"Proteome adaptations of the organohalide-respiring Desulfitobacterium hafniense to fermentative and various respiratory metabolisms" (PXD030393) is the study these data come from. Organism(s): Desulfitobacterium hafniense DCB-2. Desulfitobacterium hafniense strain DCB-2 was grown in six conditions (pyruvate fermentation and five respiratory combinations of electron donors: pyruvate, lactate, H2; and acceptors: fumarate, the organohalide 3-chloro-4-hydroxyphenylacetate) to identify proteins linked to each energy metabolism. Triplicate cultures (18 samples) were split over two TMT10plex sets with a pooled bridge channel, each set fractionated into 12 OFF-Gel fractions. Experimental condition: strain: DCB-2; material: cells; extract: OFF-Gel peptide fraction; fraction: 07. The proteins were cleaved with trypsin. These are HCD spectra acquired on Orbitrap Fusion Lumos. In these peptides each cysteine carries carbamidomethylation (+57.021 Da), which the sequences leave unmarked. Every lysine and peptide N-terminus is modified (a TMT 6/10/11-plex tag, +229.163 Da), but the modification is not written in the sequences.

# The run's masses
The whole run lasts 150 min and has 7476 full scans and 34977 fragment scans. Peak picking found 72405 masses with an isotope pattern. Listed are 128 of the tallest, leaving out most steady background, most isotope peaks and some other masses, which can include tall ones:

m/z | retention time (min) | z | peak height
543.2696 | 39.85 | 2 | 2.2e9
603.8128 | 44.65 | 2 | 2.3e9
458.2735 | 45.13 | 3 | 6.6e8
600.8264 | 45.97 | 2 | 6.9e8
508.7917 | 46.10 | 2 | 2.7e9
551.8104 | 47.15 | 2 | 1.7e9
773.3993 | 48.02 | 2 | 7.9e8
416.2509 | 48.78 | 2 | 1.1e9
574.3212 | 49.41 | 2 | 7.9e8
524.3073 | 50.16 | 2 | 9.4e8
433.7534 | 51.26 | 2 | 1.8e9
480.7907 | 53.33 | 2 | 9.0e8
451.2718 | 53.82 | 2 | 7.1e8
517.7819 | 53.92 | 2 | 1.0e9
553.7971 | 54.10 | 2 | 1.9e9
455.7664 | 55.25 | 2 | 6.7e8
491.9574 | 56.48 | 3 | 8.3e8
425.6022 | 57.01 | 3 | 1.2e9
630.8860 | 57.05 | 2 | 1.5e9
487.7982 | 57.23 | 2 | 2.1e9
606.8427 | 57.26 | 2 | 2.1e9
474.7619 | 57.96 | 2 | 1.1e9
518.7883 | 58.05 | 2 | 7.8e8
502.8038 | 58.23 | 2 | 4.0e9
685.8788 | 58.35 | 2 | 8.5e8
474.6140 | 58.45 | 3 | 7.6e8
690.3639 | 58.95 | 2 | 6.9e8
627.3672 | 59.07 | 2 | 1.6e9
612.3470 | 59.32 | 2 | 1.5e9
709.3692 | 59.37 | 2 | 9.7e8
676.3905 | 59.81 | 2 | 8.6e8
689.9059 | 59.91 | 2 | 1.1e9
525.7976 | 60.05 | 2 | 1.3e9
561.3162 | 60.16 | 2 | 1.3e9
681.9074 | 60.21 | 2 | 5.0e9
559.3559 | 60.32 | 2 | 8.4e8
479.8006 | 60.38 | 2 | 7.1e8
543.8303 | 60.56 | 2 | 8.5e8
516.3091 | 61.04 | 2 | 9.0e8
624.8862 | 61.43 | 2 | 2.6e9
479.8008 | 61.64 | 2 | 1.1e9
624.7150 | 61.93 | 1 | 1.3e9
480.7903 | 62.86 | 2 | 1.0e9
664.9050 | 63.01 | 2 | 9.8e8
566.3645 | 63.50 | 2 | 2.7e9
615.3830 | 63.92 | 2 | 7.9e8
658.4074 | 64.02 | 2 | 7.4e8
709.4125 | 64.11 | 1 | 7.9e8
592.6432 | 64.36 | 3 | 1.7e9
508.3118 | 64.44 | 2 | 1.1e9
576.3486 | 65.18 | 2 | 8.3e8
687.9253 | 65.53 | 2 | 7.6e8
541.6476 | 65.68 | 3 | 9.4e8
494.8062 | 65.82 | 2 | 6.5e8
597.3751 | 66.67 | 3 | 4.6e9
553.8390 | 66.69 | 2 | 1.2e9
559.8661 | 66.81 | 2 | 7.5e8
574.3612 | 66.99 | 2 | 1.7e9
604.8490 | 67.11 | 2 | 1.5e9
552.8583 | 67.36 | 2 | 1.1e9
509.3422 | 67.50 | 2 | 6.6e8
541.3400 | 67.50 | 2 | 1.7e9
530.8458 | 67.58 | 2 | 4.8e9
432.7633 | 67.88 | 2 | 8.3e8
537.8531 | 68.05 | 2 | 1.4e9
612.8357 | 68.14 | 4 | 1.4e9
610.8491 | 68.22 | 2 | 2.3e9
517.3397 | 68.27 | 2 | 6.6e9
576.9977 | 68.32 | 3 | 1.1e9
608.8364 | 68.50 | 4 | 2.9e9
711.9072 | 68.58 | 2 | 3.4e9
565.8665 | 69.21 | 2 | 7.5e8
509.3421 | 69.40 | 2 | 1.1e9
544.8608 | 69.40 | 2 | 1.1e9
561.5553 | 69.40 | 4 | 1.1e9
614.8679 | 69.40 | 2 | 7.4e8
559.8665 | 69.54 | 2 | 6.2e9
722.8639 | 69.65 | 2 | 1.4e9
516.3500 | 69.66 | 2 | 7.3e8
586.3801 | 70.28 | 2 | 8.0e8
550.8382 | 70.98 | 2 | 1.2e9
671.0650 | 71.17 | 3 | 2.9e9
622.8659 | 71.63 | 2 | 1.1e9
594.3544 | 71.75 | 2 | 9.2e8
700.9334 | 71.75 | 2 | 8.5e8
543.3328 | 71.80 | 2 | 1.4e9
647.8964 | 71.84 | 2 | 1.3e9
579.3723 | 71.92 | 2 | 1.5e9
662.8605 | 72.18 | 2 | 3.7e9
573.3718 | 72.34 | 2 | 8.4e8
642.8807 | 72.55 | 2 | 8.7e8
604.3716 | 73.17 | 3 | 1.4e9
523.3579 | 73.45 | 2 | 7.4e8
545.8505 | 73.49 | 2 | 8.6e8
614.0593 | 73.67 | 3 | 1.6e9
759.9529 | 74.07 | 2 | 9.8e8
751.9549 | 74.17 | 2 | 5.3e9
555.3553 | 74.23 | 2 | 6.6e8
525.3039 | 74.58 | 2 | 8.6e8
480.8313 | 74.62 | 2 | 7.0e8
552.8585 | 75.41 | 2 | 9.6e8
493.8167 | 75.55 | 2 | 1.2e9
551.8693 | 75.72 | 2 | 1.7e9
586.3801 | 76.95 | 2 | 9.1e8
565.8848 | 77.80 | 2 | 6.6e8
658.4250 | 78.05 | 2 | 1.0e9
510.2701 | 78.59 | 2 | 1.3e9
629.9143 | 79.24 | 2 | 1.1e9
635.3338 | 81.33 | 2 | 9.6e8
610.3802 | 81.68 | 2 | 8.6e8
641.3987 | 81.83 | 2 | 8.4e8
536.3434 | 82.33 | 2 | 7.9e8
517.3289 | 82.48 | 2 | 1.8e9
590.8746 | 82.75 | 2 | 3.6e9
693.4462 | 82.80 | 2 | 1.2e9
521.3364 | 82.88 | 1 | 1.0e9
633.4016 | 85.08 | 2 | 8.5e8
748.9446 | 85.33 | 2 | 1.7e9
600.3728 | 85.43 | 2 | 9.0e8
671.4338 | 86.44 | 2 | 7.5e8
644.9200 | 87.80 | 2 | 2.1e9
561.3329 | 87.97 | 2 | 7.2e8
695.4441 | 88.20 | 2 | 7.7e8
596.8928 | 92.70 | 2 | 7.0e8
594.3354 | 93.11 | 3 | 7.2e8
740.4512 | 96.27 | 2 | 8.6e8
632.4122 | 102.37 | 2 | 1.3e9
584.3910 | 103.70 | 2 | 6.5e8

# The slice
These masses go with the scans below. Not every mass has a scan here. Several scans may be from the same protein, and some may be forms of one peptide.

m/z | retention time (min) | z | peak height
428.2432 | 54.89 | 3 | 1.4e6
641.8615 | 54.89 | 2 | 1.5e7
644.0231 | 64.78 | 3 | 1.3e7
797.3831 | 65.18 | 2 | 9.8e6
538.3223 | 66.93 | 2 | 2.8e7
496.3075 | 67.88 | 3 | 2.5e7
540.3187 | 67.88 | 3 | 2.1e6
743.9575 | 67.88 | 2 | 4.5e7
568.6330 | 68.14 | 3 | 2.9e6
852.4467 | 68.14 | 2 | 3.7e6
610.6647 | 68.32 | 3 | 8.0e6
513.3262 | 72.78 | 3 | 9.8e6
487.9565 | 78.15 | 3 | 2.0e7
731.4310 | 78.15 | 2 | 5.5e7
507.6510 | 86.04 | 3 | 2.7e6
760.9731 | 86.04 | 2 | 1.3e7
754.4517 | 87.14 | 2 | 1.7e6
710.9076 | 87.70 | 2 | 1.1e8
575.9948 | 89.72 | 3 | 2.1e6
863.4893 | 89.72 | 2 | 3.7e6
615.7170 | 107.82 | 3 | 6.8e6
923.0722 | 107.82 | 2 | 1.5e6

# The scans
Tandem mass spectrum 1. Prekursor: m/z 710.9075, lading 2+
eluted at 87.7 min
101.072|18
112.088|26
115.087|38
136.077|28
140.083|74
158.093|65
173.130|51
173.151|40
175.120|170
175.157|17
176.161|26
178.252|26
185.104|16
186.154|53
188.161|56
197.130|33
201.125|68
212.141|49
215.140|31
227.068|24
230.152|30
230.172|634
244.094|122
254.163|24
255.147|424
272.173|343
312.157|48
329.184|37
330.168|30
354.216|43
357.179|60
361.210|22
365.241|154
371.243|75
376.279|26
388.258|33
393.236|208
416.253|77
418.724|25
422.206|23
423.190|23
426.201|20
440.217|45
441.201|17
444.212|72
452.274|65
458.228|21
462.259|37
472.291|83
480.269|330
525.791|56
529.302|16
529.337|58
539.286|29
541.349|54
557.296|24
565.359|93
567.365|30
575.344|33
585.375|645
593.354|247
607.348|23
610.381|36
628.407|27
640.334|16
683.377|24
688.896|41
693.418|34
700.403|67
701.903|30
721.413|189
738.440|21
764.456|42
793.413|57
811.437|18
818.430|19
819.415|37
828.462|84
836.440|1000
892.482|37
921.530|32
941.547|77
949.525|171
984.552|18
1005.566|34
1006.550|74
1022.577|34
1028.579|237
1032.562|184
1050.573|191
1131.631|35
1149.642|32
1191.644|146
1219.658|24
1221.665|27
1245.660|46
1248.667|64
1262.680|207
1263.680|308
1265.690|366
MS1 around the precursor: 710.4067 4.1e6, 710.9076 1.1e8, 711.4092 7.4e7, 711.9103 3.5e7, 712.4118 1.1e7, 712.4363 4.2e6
Fragment assignments: tag ion 230.172; y1 376.279; a1 388.258; b1 416.253; b2 529.337; y3 607.348; b3 628.407; precursor-H2O^2 701.903; y5 793.413; y6 892.482; y7 1005.566
ID: WLVGECAK (90%)
Protein: Radical SAM domain protein (Dhaf_3861, B8FS89)

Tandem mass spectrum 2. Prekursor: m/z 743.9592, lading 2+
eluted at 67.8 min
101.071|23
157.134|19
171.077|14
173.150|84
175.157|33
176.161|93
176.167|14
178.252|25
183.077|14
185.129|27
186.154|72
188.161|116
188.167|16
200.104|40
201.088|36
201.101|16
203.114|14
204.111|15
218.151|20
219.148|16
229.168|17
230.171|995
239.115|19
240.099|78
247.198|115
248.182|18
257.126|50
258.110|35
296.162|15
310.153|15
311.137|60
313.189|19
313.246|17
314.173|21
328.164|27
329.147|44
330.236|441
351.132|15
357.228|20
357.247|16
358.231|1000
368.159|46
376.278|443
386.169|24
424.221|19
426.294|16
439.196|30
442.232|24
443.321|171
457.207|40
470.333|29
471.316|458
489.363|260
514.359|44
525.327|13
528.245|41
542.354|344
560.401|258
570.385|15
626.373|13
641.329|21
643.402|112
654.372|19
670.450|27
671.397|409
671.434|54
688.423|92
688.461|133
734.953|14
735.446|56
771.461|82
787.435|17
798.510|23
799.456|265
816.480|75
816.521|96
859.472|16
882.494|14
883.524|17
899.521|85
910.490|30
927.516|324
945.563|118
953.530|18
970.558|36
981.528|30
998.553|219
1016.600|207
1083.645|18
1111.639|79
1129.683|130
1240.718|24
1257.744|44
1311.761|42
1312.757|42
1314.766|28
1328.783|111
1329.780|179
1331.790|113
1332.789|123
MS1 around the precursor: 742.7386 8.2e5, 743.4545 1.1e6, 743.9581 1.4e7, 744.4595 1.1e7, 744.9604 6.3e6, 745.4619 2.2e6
Fragment assignments: imm Q 101.071; internal IA-CO 157.134; internal AE-H2O 183.077; internal IA 185.129; internal QA 200.104; internal AE 201.088; tag ion 230.171; internal EQ-H2O 240.099; internal QQ 257.126; internal EQ 258.110; internal IAE-H2O 296.162; internal AEQ-H2O 311.137; internal QAL 313.189; internal IAE 314.173; internal QQA 328.164; internal AEQ 329.147; a1 330.236; b1 358.231; internal EQQ-H2O 368.159; y1 376.278; internal EQQ 386.169; internal IAEQ 442.232; a2 443.321; internal AEQQ 457.207; b2 471.316; y2 489.363; a3 514.359; b3-NH3 525.327; b3 542.354; y3 560.401; a4 643.402; b4-NH3 654.372; y4-H2O 670.450; b4 671.397; y4-NH3 671.434; y4 688.461; precursor-H2O^2 734.953; precursor-NH3^2 735.446; a5 771.461; b5 799.456; y5 816.521; a6 899.521; b6-NH3 910.490; b6 927.516; y6 945.563; a7 970.558; b7-NH3 981.528; b7 998.553; y7 1016.600; a8 1083.645; b8 1111.639; y8 1129.683
ID: QIAEQQALK (99%)
Protein: Band 7 protein (Dhaf_0815, B8FWZ2)

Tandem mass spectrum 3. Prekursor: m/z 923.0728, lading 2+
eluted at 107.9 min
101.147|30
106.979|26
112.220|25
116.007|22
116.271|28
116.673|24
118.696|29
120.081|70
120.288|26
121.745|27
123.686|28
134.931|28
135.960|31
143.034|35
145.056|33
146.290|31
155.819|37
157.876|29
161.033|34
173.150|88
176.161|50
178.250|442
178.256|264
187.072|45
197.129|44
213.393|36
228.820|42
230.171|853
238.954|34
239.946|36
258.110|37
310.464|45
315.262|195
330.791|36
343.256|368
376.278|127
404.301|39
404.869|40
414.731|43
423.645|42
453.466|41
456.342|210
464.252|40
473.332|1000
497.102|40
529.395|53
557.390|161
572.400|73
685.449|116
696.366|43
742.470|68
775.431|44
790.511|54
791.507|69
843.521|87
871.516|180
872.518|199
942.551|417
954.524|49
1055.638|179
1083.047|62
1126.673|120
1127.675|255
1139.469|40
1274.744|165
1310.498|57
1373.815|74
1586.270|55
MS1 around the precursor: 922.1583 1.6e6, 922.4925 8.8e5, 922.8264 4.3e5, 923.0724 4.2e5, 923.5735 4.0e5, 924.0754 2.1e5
Fragment assignments: imm F 120.081; internal GE 187.072; internal VP 197.129; tag ion 230.171; internal GEA 258.110; a1 315.262; b1 343.256; y1 376.278; b2 456.342; y2 473.332; a3 529.395; b3 557.390; y3 572.400; b4 685.449; b5 742.470; y5 790.511; a6 843.521; b6 871.516; b6 M+1 872.518; b7 942.551; b8 1055.638; b9 1126.673
ID: ILTQGEAIAFVPK (99%)
Protein: Transcriptional regulator, LysR family (Dhaf_4911, B8G0G9)

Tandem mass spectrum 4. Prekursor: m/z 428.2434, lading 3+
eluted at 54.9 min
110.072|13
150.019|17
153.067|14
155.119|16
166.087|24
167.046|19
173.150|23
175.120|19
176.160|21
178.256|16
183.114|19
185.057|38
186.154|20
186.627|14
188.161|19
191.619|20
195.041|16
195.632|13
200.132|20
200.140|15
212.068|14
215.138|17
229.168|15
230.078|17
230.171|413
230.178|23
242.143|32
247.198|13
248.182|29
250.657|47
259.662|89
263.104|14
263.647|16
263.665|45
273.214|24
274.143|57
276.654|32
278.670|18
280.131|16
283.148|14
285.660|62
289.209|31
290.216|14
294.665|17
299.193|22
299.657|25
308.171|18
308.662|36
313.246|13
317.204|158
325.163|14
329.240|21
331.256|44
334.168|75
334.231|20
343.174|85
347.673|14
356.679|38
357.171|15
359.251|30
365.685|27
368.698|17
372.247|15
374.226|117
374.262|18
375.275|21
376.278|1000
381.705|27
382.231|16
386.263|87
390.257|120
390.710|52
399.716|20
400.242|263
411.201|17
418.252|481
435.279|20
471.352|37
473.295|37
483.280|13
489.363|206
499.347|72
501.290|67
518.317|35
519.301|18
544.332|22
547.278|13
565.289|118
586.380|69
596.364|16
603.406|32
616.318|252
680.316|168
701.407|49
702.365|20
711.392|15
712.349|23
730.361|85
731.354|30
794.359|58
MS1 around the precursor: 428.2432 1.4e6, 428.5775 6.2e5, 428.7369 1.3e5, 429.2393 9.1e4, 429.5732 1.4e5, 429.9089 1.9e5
Fragment assignments: internal DN 230.078; tag ion 230.171; a1 289.209; b1 317.204; y1-NH3 359.251; y1 376.278; a2 390.257; b2-H2O 400.242; b2 418.252; y2-H2O 471.352; y2 489.363; b3-CH4SO 501.290; b3-H2O 547.278; b3 565.289; y3-NH3 586.380; y3 603.406; b4-CH4SO 616.318; b4 680.316; y4-NH3 701.407; b5-CH4SO 730.361; b5 794.359
ID: STM(+15.99)DNIK (99%)
Protein: Flagellar hook-associated protein 2 (Dhaf_4166, B8FTT2)

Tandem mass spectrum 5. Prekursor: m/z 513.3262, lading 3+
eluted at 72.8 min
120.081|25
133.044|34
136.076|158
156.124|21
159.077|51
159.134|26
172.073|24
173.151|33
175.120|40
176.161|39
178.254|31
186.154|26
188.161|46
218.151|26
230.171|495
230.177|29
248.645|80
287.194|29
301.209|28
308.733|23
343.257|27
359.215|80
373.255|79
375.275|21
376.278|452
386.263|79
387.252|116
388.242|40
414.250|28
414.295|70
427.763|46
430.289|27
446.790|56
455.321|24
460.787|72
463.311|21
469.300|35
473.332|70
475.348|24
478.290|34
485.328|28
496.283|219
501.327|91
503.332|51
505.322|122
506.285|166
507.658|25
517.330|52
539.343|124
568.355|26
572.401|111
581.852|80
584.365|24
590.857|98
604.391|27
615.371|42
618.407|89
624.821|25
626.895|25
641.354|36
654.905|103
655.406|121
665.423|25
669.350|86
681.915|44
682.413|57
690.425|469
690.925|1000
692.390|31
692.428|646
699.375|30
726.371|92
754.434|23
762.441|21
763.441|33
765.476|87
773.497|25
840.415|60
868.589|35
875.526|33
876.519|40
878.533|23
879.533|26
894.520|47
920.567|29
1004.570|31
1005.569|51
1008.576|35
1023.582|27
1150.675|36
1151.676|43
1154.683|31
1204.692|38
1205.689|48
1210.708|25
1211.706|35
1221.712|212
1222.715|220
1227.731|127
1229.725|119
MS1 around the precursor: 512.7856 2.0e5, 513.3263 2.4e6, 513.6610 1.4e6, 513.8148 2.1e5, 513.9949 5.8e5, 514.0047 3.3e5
Fragment assignments: imm F 120.081; tag ion 230.171; b1 287.194; y1 376.278; b3^2 387.252; b4^2 460.787; y2 505.322; b5^2 517.330; b6^2 581.852; y3 618.407; y4 765.476; b3 773.497; y5 894.520; b4 920.567
ID: GKEFLEK (99%)
Protein: Flagellar hook-associated protein 2 (Dhaf_4166, B8FTT2)

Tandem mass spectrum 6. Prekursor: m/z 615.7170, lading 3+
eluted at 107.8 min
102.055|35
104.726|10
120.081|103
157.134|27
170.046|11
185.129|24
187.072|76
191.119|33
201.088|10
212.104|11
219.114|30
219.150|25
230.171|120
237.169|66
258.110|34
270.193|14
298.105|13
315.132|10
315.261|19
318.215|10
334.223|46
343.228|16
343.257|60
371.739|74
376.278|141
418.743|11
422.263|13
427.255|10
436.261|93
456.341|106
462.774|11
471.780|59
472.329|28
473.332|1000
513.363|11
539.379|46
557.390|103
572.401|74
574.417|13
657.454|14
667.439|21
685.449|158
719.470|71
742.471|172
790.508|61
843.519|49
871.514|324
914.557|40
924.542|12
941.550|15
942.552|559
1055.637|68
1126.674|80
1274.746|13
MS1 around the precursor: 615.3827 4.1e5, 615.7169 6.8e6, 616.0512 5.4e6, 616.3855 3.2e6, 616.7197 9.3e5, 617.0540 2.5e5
The same neutral mass as scan 3, in a different charge state and at about the same time. Recurring here: that scan's b6, b7, b8, b9, y1, y2, y3 and y5.
Fragment assignments: imm E 102.055; imm F 120.081; internal AI-CO 157.134; internal AI 185.129; internal GE 187.072; internal AF-CO 191.119; internal EA 201.088; internal AF 219.114; tag ion 230.171; y2^2 237.169; internal GEA 258.110; internal QGE 315.132; a1 315.261; b1 343.257; y1 376.278; b2 456.341; y2 473.332; b3-H2O 539.379; b3 557.390; y3 572.401; a4 657.454; b4-H2O 667.439; b4 685.449; y4 719.470; b5 742.471; y5 790.508; a6 843.519; b6 871.514; a7 914.557; b7-H2O 924.542; b7 942.552; b8 1055.637; b9 1126.674
ID: ILTQGEAIAFVPK (99%)
Protein: Transcriptional regulator, LysR family (Dhaf_4911, B8G0G9)

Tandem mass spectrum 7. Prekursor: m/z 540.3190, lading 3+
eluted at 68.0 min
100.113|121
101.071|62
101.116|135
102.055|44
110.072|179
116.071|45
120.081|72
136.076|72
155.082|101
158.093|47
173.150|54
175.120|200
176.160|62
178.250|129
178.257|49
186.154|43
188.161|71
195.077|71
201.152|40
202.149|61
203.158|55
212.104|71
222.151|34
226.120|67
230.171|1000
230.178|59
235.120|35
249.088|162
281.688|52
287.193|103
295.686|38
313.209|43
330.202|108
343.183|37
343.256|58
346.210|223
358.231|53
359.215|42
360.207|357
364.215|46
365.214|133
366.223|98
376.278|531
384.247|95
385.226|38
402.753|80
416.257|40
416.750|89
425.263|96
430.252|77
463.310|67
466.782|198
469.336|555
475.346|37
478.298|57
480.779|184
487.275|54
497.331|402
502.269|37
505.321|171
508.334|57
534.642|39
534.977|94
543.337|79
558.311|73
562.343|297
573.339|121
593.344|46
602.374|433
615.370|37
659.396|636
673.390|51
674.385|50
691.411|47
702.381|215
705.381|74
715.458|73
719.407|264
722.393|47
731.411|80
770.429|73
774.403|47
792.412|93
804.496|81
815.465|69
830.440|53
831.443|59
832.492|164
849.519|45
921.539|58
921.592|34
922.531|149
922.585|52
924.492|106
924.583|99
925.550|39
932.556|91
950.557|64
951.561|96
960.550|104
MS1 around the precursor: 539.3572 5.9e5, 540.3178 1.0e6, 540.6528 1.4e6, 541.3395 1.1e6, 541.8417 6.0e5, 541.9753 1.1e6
Fragment assignments: imm Q 101.071; imm E 102.055; imm F 120.081; b2^2 222.151; tag ion 230.171; b3^2 295.686; y4^2 330.202; b4^2 360.207; y1 376.278; b5^2 416.750; b6^2 480.779; y2 505.321; precursor-NH3^3 534.642; y3 562.343; b3-NH3 573.339; y4 659.396; a4 691.411; b4-NH3 702.381; b4 719.407; y5-NH3 770.429; a5 804.496; b5-NH3 815.465; b5 832.492; a6 932.556; b6 960.550
ID: RGFELQPGQ(+0.98)K (99%)
Protein: Orotate phosphoribosyltransferase (pyrE, B8FT06)

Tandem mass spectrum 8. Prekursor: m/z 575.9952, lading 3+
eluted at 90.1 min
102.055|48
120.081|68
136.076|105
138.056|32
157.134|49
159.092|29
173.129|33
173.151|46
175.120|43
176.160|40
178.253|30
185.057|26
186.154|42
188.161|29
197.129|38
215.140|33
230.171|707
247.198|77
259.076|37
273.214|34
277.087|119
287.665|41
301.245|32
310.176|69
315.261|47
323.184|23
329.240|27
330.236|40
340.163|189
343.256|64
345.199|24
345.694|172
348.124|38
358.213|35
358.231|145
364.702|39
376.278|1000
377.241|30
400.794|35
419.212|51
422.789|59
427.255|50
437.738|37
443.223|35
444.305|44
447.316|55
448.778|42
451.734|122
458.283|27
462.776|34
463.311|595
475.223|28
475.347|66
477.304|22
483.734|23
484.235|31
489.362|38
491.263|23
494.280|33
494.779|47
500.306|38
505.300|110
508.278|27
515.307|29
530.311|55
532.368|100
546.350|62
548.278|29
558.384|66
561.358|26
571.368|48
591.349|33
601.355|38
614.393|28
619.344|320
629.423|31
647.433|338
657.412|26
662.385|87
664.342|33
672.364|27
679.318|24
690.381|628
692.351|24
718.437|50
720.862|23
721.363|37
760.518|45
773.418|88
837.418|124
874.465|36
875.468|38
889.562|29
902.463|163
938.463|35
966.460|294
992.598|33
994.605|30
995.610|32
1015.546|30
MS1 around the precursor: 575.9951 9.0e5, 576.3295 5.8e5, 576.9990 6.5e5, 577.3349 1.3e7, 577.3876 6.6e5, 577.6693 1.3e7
Fragment assignments: imm E 102.055; imm F 120.081; tag ion 230.171; internal M(+15.99)E-H2O 259.076; internal M(+15.99)E 277.087; a1 330.236; internal AM(+15.99)E 348.124; b1 358.231; y1 376.278; internal ELAL 427.255; y2 463.311; a2 477.304; b2 505.300; y3-H2O 558.384; a3 591.349; b3 619.344; y4-H2O 629.423; y4 647.433; a4 662.385; b4 690.381; y5 760.518; b5-CH4SO 773.418; b5 837.418; y6 889.562; b6-CH4SO 902.463; a6 938.463; b6 966.460; b7-CH4SO 1015.546
ID: QFNAM(+15.99)ELALSK (99%)
Protein: Flagellar hook-associated protein 2 (Dhaf_4166, B8FTT2)

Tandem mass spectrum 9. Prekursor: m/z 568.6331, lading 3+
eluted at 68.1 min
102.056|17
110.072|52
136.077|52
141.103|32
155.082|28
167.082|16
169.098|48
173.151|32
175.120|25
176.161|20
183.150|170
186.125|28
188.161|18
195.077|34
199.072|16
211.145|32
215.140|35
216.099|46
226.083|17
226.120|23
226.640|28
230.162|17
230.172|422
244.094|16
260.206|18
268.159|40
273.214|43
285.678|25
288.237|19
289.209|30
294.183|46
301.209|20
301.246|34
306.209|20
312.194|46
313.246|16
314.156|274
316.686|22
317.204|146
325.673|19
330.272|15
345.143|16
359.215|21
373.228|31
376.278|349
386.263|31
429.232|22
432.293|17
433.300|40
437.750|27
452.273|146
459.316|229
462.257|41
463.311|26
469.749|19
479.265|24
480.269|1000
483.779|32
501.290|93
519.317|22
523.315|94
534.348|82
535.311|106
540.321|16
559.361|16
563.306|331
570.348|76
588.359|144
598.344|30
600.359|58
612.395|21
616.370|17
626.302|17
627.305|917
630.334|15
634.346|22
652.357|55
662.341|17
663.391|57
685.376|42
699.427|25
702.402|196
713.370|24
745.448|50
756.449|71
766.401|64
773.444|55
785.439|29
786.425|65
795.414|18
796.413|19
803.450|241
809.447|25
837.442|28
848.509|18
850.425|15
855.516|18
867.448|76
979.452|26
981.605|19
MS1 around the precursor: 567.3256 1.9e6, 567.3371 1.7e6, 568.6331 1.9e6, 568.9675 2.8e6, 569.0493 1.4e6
Fragment assignments: imm E 102.056; imm Y 136.077; internal PL-CO 183.150; internal PL 211.145; internal LT 215.140; internal TN 216.099; internal NE-H2O 226.083; tag ion 230.172; internal NE 244.094; a1 289.209; internal PLT-H2O 294.183; internal PLT 312.194; b1 317.204; internal TNE 345.143; y1 376.278; a2 452.273; y2-CH4SO 459.316; b2-H2O 462.257; b2 480.269; y2 523.315; b3-CH4SO 563.306; y3-CH4SO 588.359; b3 627.305; y3-H2O 634.346; y3 652.357; y4-CH4SO 702.402; y4 766.401; b5-CH4SO 773.444; y5-CH4SO 803.450; a5 809.447; b5 837.442; y5-NH3 850.425; y5 867.448
ID: SYM(+15.99)PLTNEM(+15.99)K (99%)
Protein: Flagellar hook-associated protein 2 (Dhaf_4166, B8FTT2)

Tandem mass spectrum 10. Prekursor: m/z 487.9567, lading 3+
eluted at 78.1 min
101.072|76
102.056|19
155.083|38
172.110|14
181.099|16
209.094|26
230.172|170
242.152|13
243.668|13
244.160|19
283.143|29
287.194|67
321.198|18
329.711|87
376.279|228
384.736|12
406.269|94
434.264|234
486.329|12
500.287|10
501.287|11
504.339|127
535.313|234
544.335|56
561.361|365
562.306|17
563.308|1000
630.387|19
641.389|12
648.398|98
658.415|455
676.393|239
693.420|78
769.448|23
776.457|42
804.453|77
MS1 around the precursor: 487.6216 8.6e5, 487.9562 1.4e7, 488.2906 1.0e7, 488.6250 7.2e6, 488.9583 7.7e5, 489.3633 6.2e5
Fragment assignments: imm Q 101.072; imm E 102.056; internal PG 155.083; tag ion 230.172; internal LQ 242.152; y2-NH3^2 244.160; internal QPG 283.143; b1 287.194; y4-NH3^2 321.198; y4^2 329.711; y1 376.279; a2 406.269; b2 434.264; y2-H2O 486.329; y2 504.339; a3 535.313; y3-NH3 544.335; y3 561.361; b3 563.308; y4-NH3 641.389; a4 648.398; y4 658.415; b4 676.393; y5-NH3 769.448; a5 776.457; b5 804.453
ID: GFELQPGQK (99%)
Protein: Orotate phosphoribosyltransferase (pyrE, B8FT06)

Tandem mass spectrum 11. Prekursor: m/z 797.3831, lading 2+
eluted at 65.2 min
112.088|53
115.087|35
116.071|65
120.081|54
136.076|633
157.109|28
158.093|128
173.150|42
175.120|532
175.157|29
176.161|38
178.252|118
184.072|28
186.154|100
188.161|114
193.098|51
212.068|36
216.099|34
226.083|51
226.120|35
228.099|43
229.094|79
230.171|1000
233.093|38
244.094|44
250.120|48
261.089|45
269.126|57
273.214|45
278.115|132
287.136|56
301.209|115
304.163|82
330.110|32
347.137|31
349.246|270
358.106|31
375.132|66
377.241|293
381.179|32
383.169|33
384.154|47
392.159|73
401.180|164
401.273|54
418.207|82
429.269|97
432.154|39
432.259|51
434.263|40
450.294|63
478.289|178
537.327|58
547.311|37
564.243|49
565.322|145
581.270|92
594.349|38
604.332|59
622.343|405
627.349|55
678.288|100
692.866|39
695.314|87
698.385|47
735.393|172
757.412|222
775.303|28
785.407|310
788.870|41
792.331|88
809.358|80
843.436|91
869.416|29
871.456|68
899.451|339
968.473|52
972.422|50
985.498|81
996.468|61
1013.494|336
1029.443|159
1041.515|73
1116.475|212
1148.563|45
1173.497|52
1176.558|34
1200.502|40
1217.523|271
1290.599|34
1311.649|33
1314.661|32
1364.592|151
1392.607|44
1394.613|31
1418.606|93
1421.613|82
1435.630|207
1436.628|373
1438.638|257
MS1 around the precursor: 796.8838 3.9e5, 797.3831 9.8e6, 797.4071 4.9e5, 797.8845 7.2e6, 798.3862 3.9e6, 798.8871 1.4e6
Fragment assignments: imm R-NH3 112.088; imm F 120.081; imm Y 136.076; y1-H2O 157.109; y1-NH3 158.093; y1 175.120; internal NE-CO 216.099; internal NE-H2O 226.083; internal NN 229.094; tag ion 230.171; internal NE 244.094; internal YN-CO 250.120; internal YN 278.115; y2-NH3 287.136; y2 304.163; a1 349.246; b1 377.241; internal YNN 392.159; y3-NH3 401.180; y3 418.207; a2 450.294; b2 478.289; a3 537.327; b3-H2O 547.311; y4-NH3 564.243; b3 565.322; y4 581.270; a4 594.349; b4-H2O 604.332; b4 622.343; y5-NH3 678.288; y5 695.314; a5 757.412; b5 785.407; precursor-NH3^2 788.870; y6-NH3 792.331; y6 809.358; a6 871.456; b6 899.451; y7 972.422; a7 985.498; b7-NH3 996.468; b7 1013.494; y8 1029.443; y9 1116.475; a8 1148.563; b8 1176.558; y10-NH3 1200.502; y10 1217.523; b9 1290.599
ID: FTSGYNNYNER (99%)
Protein: Propeptide PepSY amd peptidase M4 (Dhaf_1316, B8G254)

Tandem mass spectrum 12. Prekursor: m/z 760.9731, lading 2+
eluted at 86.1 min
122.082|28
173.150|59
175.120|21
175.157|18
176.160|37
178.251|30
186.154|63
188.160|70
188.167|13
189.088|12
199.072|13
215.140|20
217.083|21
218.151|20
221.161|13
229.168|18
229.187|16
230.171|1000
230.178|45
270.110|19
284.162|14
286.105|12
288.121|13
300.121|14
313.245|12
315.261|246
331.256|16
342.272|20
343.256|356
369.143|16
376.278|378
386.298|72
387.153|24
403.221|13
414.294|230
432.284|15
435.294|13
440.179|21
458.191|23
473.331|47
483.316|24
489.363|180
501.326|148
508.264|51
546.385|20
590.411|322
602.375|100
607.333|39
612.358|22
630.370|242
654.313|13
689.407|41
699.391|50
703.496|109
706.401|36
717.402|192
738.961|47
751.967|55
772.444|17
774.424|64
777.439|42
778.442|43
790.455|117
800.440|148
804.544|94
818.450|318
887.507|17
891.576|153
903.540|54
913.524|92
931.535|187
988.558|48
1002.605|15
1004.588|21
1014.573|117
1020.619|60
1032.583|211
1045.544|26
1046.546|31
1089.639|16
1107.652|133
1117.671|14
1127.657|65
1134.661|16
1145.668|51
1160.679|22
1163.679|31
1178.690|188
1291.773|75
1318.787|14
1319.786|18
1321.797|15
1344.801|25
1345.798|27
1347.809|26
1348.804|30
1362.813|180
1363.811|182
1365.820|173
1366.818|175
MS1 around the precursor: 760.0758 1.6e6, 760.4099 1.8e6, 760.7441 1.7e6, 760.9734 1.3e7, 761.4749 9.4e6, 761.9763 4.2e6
Fragment assignments: internal ST 189.088; internal SE-H2O 199.072; internal TI 215.140; internal SE 217.083; tag ion 230.171; internal ASE-H2O 270.110; internal ASE 288.121; a1 315.261; b1 343.256; y1 376.278; a2 386.298; internal STIT 403.221; b2 414.294; a3 473.331; b3-H2O 483.316; y2 489.363; b3 501.326; y3 590.411; a4 602.375; b4-H2O 612.358; b4 630.370; a5 689.407; b5-H2O 699.391; y4 703.496; b5 717.402; precursor-H2O^2 751.967; a6 790.455; b6-H2O 800.440; y5 804.544; b6 818.450; y6 891.576; a7 903.540; b7-H2O 913.524; b7 931.535; y7-H2O 1002.605; a8 1004.588; b8-H2O 1014.573; y7 1020.619; b8 1032.583; y8-H2O 1089.639; y8 1107.652; a9 1117.671; b9-H2O 1127.657; b9 1145.668; y9-H2O 1160.679; y9 1178.690
ID: LASESTITLK (99%)
Protein: Transcriptional regulator, LysR family (Dhaf_4911, B8G0G9)

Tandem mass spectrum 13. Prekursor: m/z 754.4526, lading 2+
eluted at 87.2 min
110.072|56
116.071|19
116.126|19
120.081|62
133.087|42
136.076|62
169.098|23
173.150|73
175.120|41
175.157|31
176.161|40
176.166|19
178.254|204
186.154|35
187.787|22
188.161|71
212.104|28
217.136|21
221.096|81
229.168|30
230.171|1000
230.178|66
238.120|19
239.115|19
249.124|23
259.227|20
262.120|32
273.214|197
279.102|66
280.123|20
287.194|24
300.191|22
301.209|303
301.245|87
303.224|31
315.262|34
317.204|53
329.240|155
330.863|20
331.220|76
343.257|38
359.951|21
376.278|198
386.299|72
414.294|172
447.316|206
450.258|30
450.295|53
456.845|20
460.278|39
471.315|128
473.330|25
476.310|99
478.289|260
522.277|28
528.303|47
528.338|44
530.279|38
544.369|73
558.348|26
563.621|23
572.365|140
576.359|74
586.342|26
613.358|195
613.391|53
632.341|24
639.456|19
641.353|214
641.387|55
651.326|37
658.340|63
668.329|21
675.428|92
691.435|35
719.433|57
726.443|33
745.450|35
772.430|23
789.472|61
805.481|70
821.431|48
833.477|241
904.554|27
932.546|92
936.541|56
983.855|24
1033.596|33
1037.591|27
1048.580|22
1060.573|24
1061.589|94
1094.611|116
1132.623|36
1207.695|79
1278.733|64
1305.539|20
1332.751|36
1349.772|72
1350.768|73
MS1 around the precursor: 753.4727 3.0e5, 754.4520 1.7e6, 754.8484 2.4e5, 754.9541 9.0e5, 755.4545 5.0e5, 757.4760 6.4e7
Fragment assignments: imm F 120.081; tag ion 230.171; a1 273.214; b1 301.209; y1 376.278; a2 386.299; b2 414.294; y2 447.316; b3 471.315; a4 544.369; y3-H2O 558.348; b4 572.365; y3 576.359; y4 675.428; a5 691.435; b5 719.433; precursor-H2O^2 745.450; y5 789.472; a6 805.481; b6 833.477; a7 904.554; b7 932.546; y6 936.541; a8 1033.596; y7 1037.591; b8 1061.589; y8 1094.611; b9 1132.623; y9 1207.695
ID: ALGTFNVQ(+0.98)AK (99%)
Protein: Large ribosomal subunit protein bL9 (rplI, B8G0I9)

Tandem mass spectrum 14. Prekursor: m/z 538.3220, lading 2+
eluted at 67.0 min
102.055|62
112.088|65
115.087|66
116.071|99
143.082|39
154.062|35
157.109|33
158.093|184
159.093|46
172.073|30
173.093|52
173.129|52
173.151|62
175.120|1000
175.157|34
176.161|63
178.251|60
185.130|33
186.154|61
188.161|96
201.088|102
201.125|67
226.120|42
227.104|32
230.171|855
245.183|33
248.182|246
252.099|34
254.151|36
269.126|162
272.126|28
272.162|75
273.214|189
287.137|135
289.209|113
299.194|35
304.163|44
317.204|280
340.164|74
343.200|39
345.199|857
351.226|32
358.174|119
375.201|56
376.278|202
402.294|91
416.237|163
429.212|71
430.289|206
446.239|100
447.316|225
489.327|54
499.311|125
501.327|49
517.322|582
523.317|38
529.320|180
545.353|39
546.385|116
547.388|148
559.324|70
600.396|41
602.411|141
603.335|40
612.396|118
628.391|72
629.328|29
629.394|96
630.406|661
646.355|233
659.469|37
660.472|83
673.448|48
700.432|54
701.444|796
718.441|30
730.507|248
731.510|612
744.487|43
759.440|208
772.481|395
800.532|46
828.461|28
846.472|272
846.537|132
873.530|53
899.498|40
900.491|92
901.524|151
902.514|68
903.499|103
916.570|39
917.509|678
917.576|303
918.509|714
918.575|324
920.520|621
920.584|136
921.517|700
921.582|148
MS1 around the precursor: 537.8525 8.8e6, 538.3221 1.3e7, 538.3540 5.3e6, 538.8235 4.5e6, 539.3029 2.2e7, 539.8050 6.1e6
Fragment assignments: imm E 102.055; imm R-NH3 112.088; y1-H2O 157.109; y1-NH3 158.093; y1 175.120; tag ion 230.171; internal SLA-H2O 254.151; internal AAE 272.126; internal SLA 272.162; y2-NH3 287.137; a1 289.209; y2 304.163; b1 317.204; internal SLAA 343.200; y3-NH3 358.174; y3 375.201; a2 402.294; y4-NH3 429.212; b2 430.289; y4 446.239; a3 489.327; b3-H2O 499.311; b3 517.322; precursor-H2O^2 529.320; y5 559.324; a4 602.411; b4-H2O 612.396; y6-NH3 629.328; b4 630.406; y6 646.355; a5 673.448; b5 701.444; a6 744.487; y7 759.440; b6 772.481; a7 873.530; b7 901.524
ID: SISLAAER (60%); SISIAAER (35%)
These differ only by I and L, which have the same mass.
Protein: Transcriptional regulator, LysR family (Dhaf_4911, B8G0G9)

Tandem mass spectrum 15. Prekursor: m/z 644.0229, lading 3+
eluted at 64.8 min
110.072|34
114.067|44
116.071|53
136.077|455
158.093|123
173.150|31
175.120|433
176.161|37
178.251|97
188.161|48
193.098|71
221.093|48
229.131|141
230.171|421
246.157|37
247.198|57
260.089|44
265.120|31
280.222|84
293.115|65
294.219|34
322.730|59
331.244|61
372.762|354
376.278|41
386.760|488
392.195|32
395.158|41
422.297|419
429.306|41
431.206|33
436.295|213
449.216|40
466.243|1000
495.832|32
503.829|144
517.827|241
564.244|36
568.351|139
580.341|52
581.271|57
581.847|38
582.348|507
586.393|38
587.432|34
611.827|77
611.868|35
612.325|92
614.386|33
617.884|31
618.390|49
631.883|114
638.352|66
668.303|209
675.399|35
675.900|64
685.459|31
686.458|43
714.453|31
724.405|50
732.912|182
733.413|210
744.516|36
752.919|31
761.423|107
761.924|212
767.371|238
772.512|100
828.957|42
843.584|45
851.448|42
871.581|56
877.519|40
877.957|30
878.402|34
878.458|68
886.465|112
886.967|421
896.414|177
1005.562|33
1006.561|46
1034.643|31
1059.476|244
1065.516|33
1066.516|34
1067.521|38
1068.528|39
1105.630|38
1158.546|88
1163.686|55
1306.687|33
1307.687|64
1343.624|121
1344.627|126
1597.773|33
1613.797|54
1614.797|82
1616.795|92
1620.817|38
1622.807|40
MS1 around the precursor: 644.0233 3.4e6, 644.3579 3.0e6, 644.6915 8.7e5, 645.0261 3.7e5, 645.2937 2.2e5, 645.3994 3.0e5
Fragment assignments: imm Y 136.077; y1-NH3 158.093; y1 175.120; internal GY-CO 193.098; internal GY 221.093; y2-NH3 229.131; tag ion 230.171; y2 246.157; internal SDG 260.089; internal YE-CO 265.120; internal YE 293.115; b1^2 294.219; b2^2 322.730; b3^2 386.760; y3-NH3 392.195; b4^2 436.295; y4-NH3 449.216; y4 466.243; b5^2 517.827; y5-NH3 564.244; y5 581.271; b6^2 582.348; b1 587.432; b7^2 631.883; precursor-NH3^3 638.352; y6 668.303; b8^2 675.399; b9-NH3^2 724.405; b9^2 732.912; b9^2 M+1 733.413; a3 744.516; b10^2 761.423; y7 767.371; b3 772.512; a4 843.584; b4 871.581; y8-H2O 878.402; y8 896.414; b5 1034.643; y9 1059.476; y10 1158.546; b6 1163.686; y12 1343.624; y12 M+1 1344.627
ID: KGQVYEVSDGYAR (99%)
Protein: Large ribosomal subunit protein bL9 (rplI, B8G0I9)

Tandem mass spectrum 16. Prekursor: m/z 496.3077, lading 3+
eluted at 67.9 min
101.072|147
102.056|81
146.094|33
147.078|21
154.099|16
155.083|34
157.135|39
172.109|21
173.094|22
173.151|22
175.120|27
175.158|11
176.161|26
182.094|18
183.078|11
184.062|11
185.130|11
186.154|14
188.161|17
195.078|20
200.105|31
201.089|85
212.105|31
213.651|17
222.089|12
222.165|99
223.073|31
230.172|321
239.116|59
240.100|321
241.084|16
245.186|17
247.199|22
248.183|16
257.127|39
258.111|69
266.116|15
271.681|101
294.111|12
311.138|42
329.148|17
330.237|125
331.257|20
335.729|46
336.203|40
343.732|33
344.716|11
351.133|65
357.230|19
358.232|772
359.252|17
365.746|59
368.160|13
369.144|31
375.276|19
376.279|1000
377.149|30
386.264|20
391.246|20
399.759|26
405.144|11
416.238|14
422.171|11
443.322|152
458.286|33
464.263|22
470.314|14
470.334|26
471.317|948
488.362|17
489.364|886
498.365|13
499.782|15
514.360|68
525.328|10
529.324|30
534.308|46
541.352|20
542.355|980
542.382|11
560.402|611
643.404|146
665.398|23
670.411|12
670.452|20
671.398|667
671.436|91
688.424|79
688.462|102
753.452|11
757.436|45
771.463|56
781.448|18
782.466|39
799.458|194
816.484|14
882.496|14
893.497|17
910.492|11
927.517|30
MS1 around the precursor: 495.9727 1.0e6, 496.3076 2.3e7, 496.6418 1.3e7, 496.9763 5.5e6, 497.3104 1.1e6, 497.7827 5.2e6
The same neutral mass as scan 2, in a different charge state and at about the same time. Shared peaks include scan 2's b3, b4, b5, b6, y1, y2, y3 and y4.
Fragment assignments: imm Q 101.072; imm E 102.056; internal IA-CO 157.135; internal QA-CO 172.109; internal AE-CO 173.094; internal AE-H2O 183.078; internal IA 185.130; internal QA 200.105; internal AE 201.089; tag ion 230.172; internal EQ-H2O 240.100; y2^2 245.186; internal QQ 257.127; internal EQ 258.111; internal AEQ-H2O 311.138; internal AEQ 329.148; a1 330.237; b1 358.232; y1-NH3 359.252; y1 376.279; a2 443.322; b2 471.317; y2 489.364; a3 514.360; b3-NH3 525.328; b3 542.355; y3 560.402; a4 643.404; y4-H2O 670.452; b4 671.398; y4-NH3 671.436; y4 688.462; a5 771.463; b5-H2O 781.448; b5 799.458; b6-NH3 910.492; b6 927.517
ID: QIAEQQALK (99%)
Protein: Band 7 protein (Dhaf_0815, B8FWZ2)

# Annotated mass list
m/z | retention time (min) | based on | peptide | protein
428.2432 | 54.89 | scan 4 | STM(+15.99)DNIK | Flagellar hook-associated protein 2 (B8FTT2)
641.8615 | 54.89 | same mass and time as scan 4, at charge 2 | STM(+15.99)DNIK | Flagellar hook-associated protein 2 (B8FTT2)
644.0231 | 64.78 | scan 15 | KGQVYEVSDGYAR | rplI
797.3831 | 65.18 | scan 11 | FTSGYNNYNER | Propeptide PepSY amd peptidase M4 (B8G254)
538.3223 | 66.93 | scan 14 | SISLAAER (I or L uncertain) | Transcriptional regulator, LysR family (B8G0G9)
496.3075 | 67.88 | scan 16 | QIAEQQALK | Band 7 protein (B8FWZ2)
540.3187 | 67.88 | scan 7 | RGFELQPGQ(+0.98)K | pyrE
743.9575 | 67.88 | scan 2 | QIAEQQALK | Band 7 protein (B8FWZ2)
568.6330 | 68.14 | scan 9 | SYM(+15.99)PLTNEM(+15.99)K | Flagellar hook-associated protein 2 (B8FTT2)
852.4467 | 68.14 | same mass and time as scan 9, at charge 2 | SYM(+15.99)PLTNEM(+15.99)K | Flagellar hook-associated protein 2 (B8FTT2)
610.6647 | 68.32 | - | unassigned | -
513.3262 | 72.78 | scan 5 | GKEFLEK | Flagellar hook-associated protein 2 (B8FTT2)
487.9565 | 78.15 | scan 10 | GFELQPGQK | pyrE
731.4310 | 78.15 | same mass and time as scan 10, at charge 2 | GFELQPGQK | pyrE
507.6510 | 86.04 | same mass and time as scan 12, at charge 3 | LASESTITLK | Transcriptional regulator, LysR family (B8G0G9)
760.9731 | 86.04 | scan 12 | LASESTITLK | Transcriptional regulator, LysR family (B8G0G9)
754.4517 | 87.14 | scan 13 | ALGTFNVQ(+0.98)AK | rplI
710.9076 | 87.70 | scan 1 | WLVGECAK | Radical SAM domain protein (B8FS89)
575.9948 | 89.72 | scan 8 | QFNAM(+15.99)ELALSK | Flagellar hook-associated protein 2 (B8FTT2)
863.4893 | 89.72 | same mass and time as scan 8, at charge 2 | QFNAM(+15.99)ELALSK | Flagellar hook-associated protein 2 (B8FTT2)
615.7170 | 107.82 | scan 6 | ILTQGEAIAFVPK | Transcriptional regulator, LysR family (B8G0G9)
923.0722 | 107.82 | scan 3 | ILTQGEAIAFVPK | Transcriptional regulator, LysR family (B8G0G9)

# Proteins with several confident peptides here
- Scans 3, 6, 12 and 14: 3 peptides of Transcriptional regulator, LysR family (Dhaf_4911, B8G0G9). These scans cover residues 17-24, 178-187 and 232-244 of its 303 residues.
- Scans 4, 5, 8 and 9: 4 peptides of Flagellar hook-associated protein 2 (Dhaf_4166, B8FTT2). These scans cover residues 206-212, 312-321, 433-439 and 484-494 of its 510 residues.
- Scans 7 and 10: 2 peptides of Orotate phosphoribosyltransferase (pyrE, B8FT06). These scans cover residues 107-116 of its 201 residues.
- Scans 13 and 15: 2 peptides of Large ribosomal subunit protein bL9 (rplI, B8G0I9). These scans cover residues 15-27 and 123-132 of its 148 residues.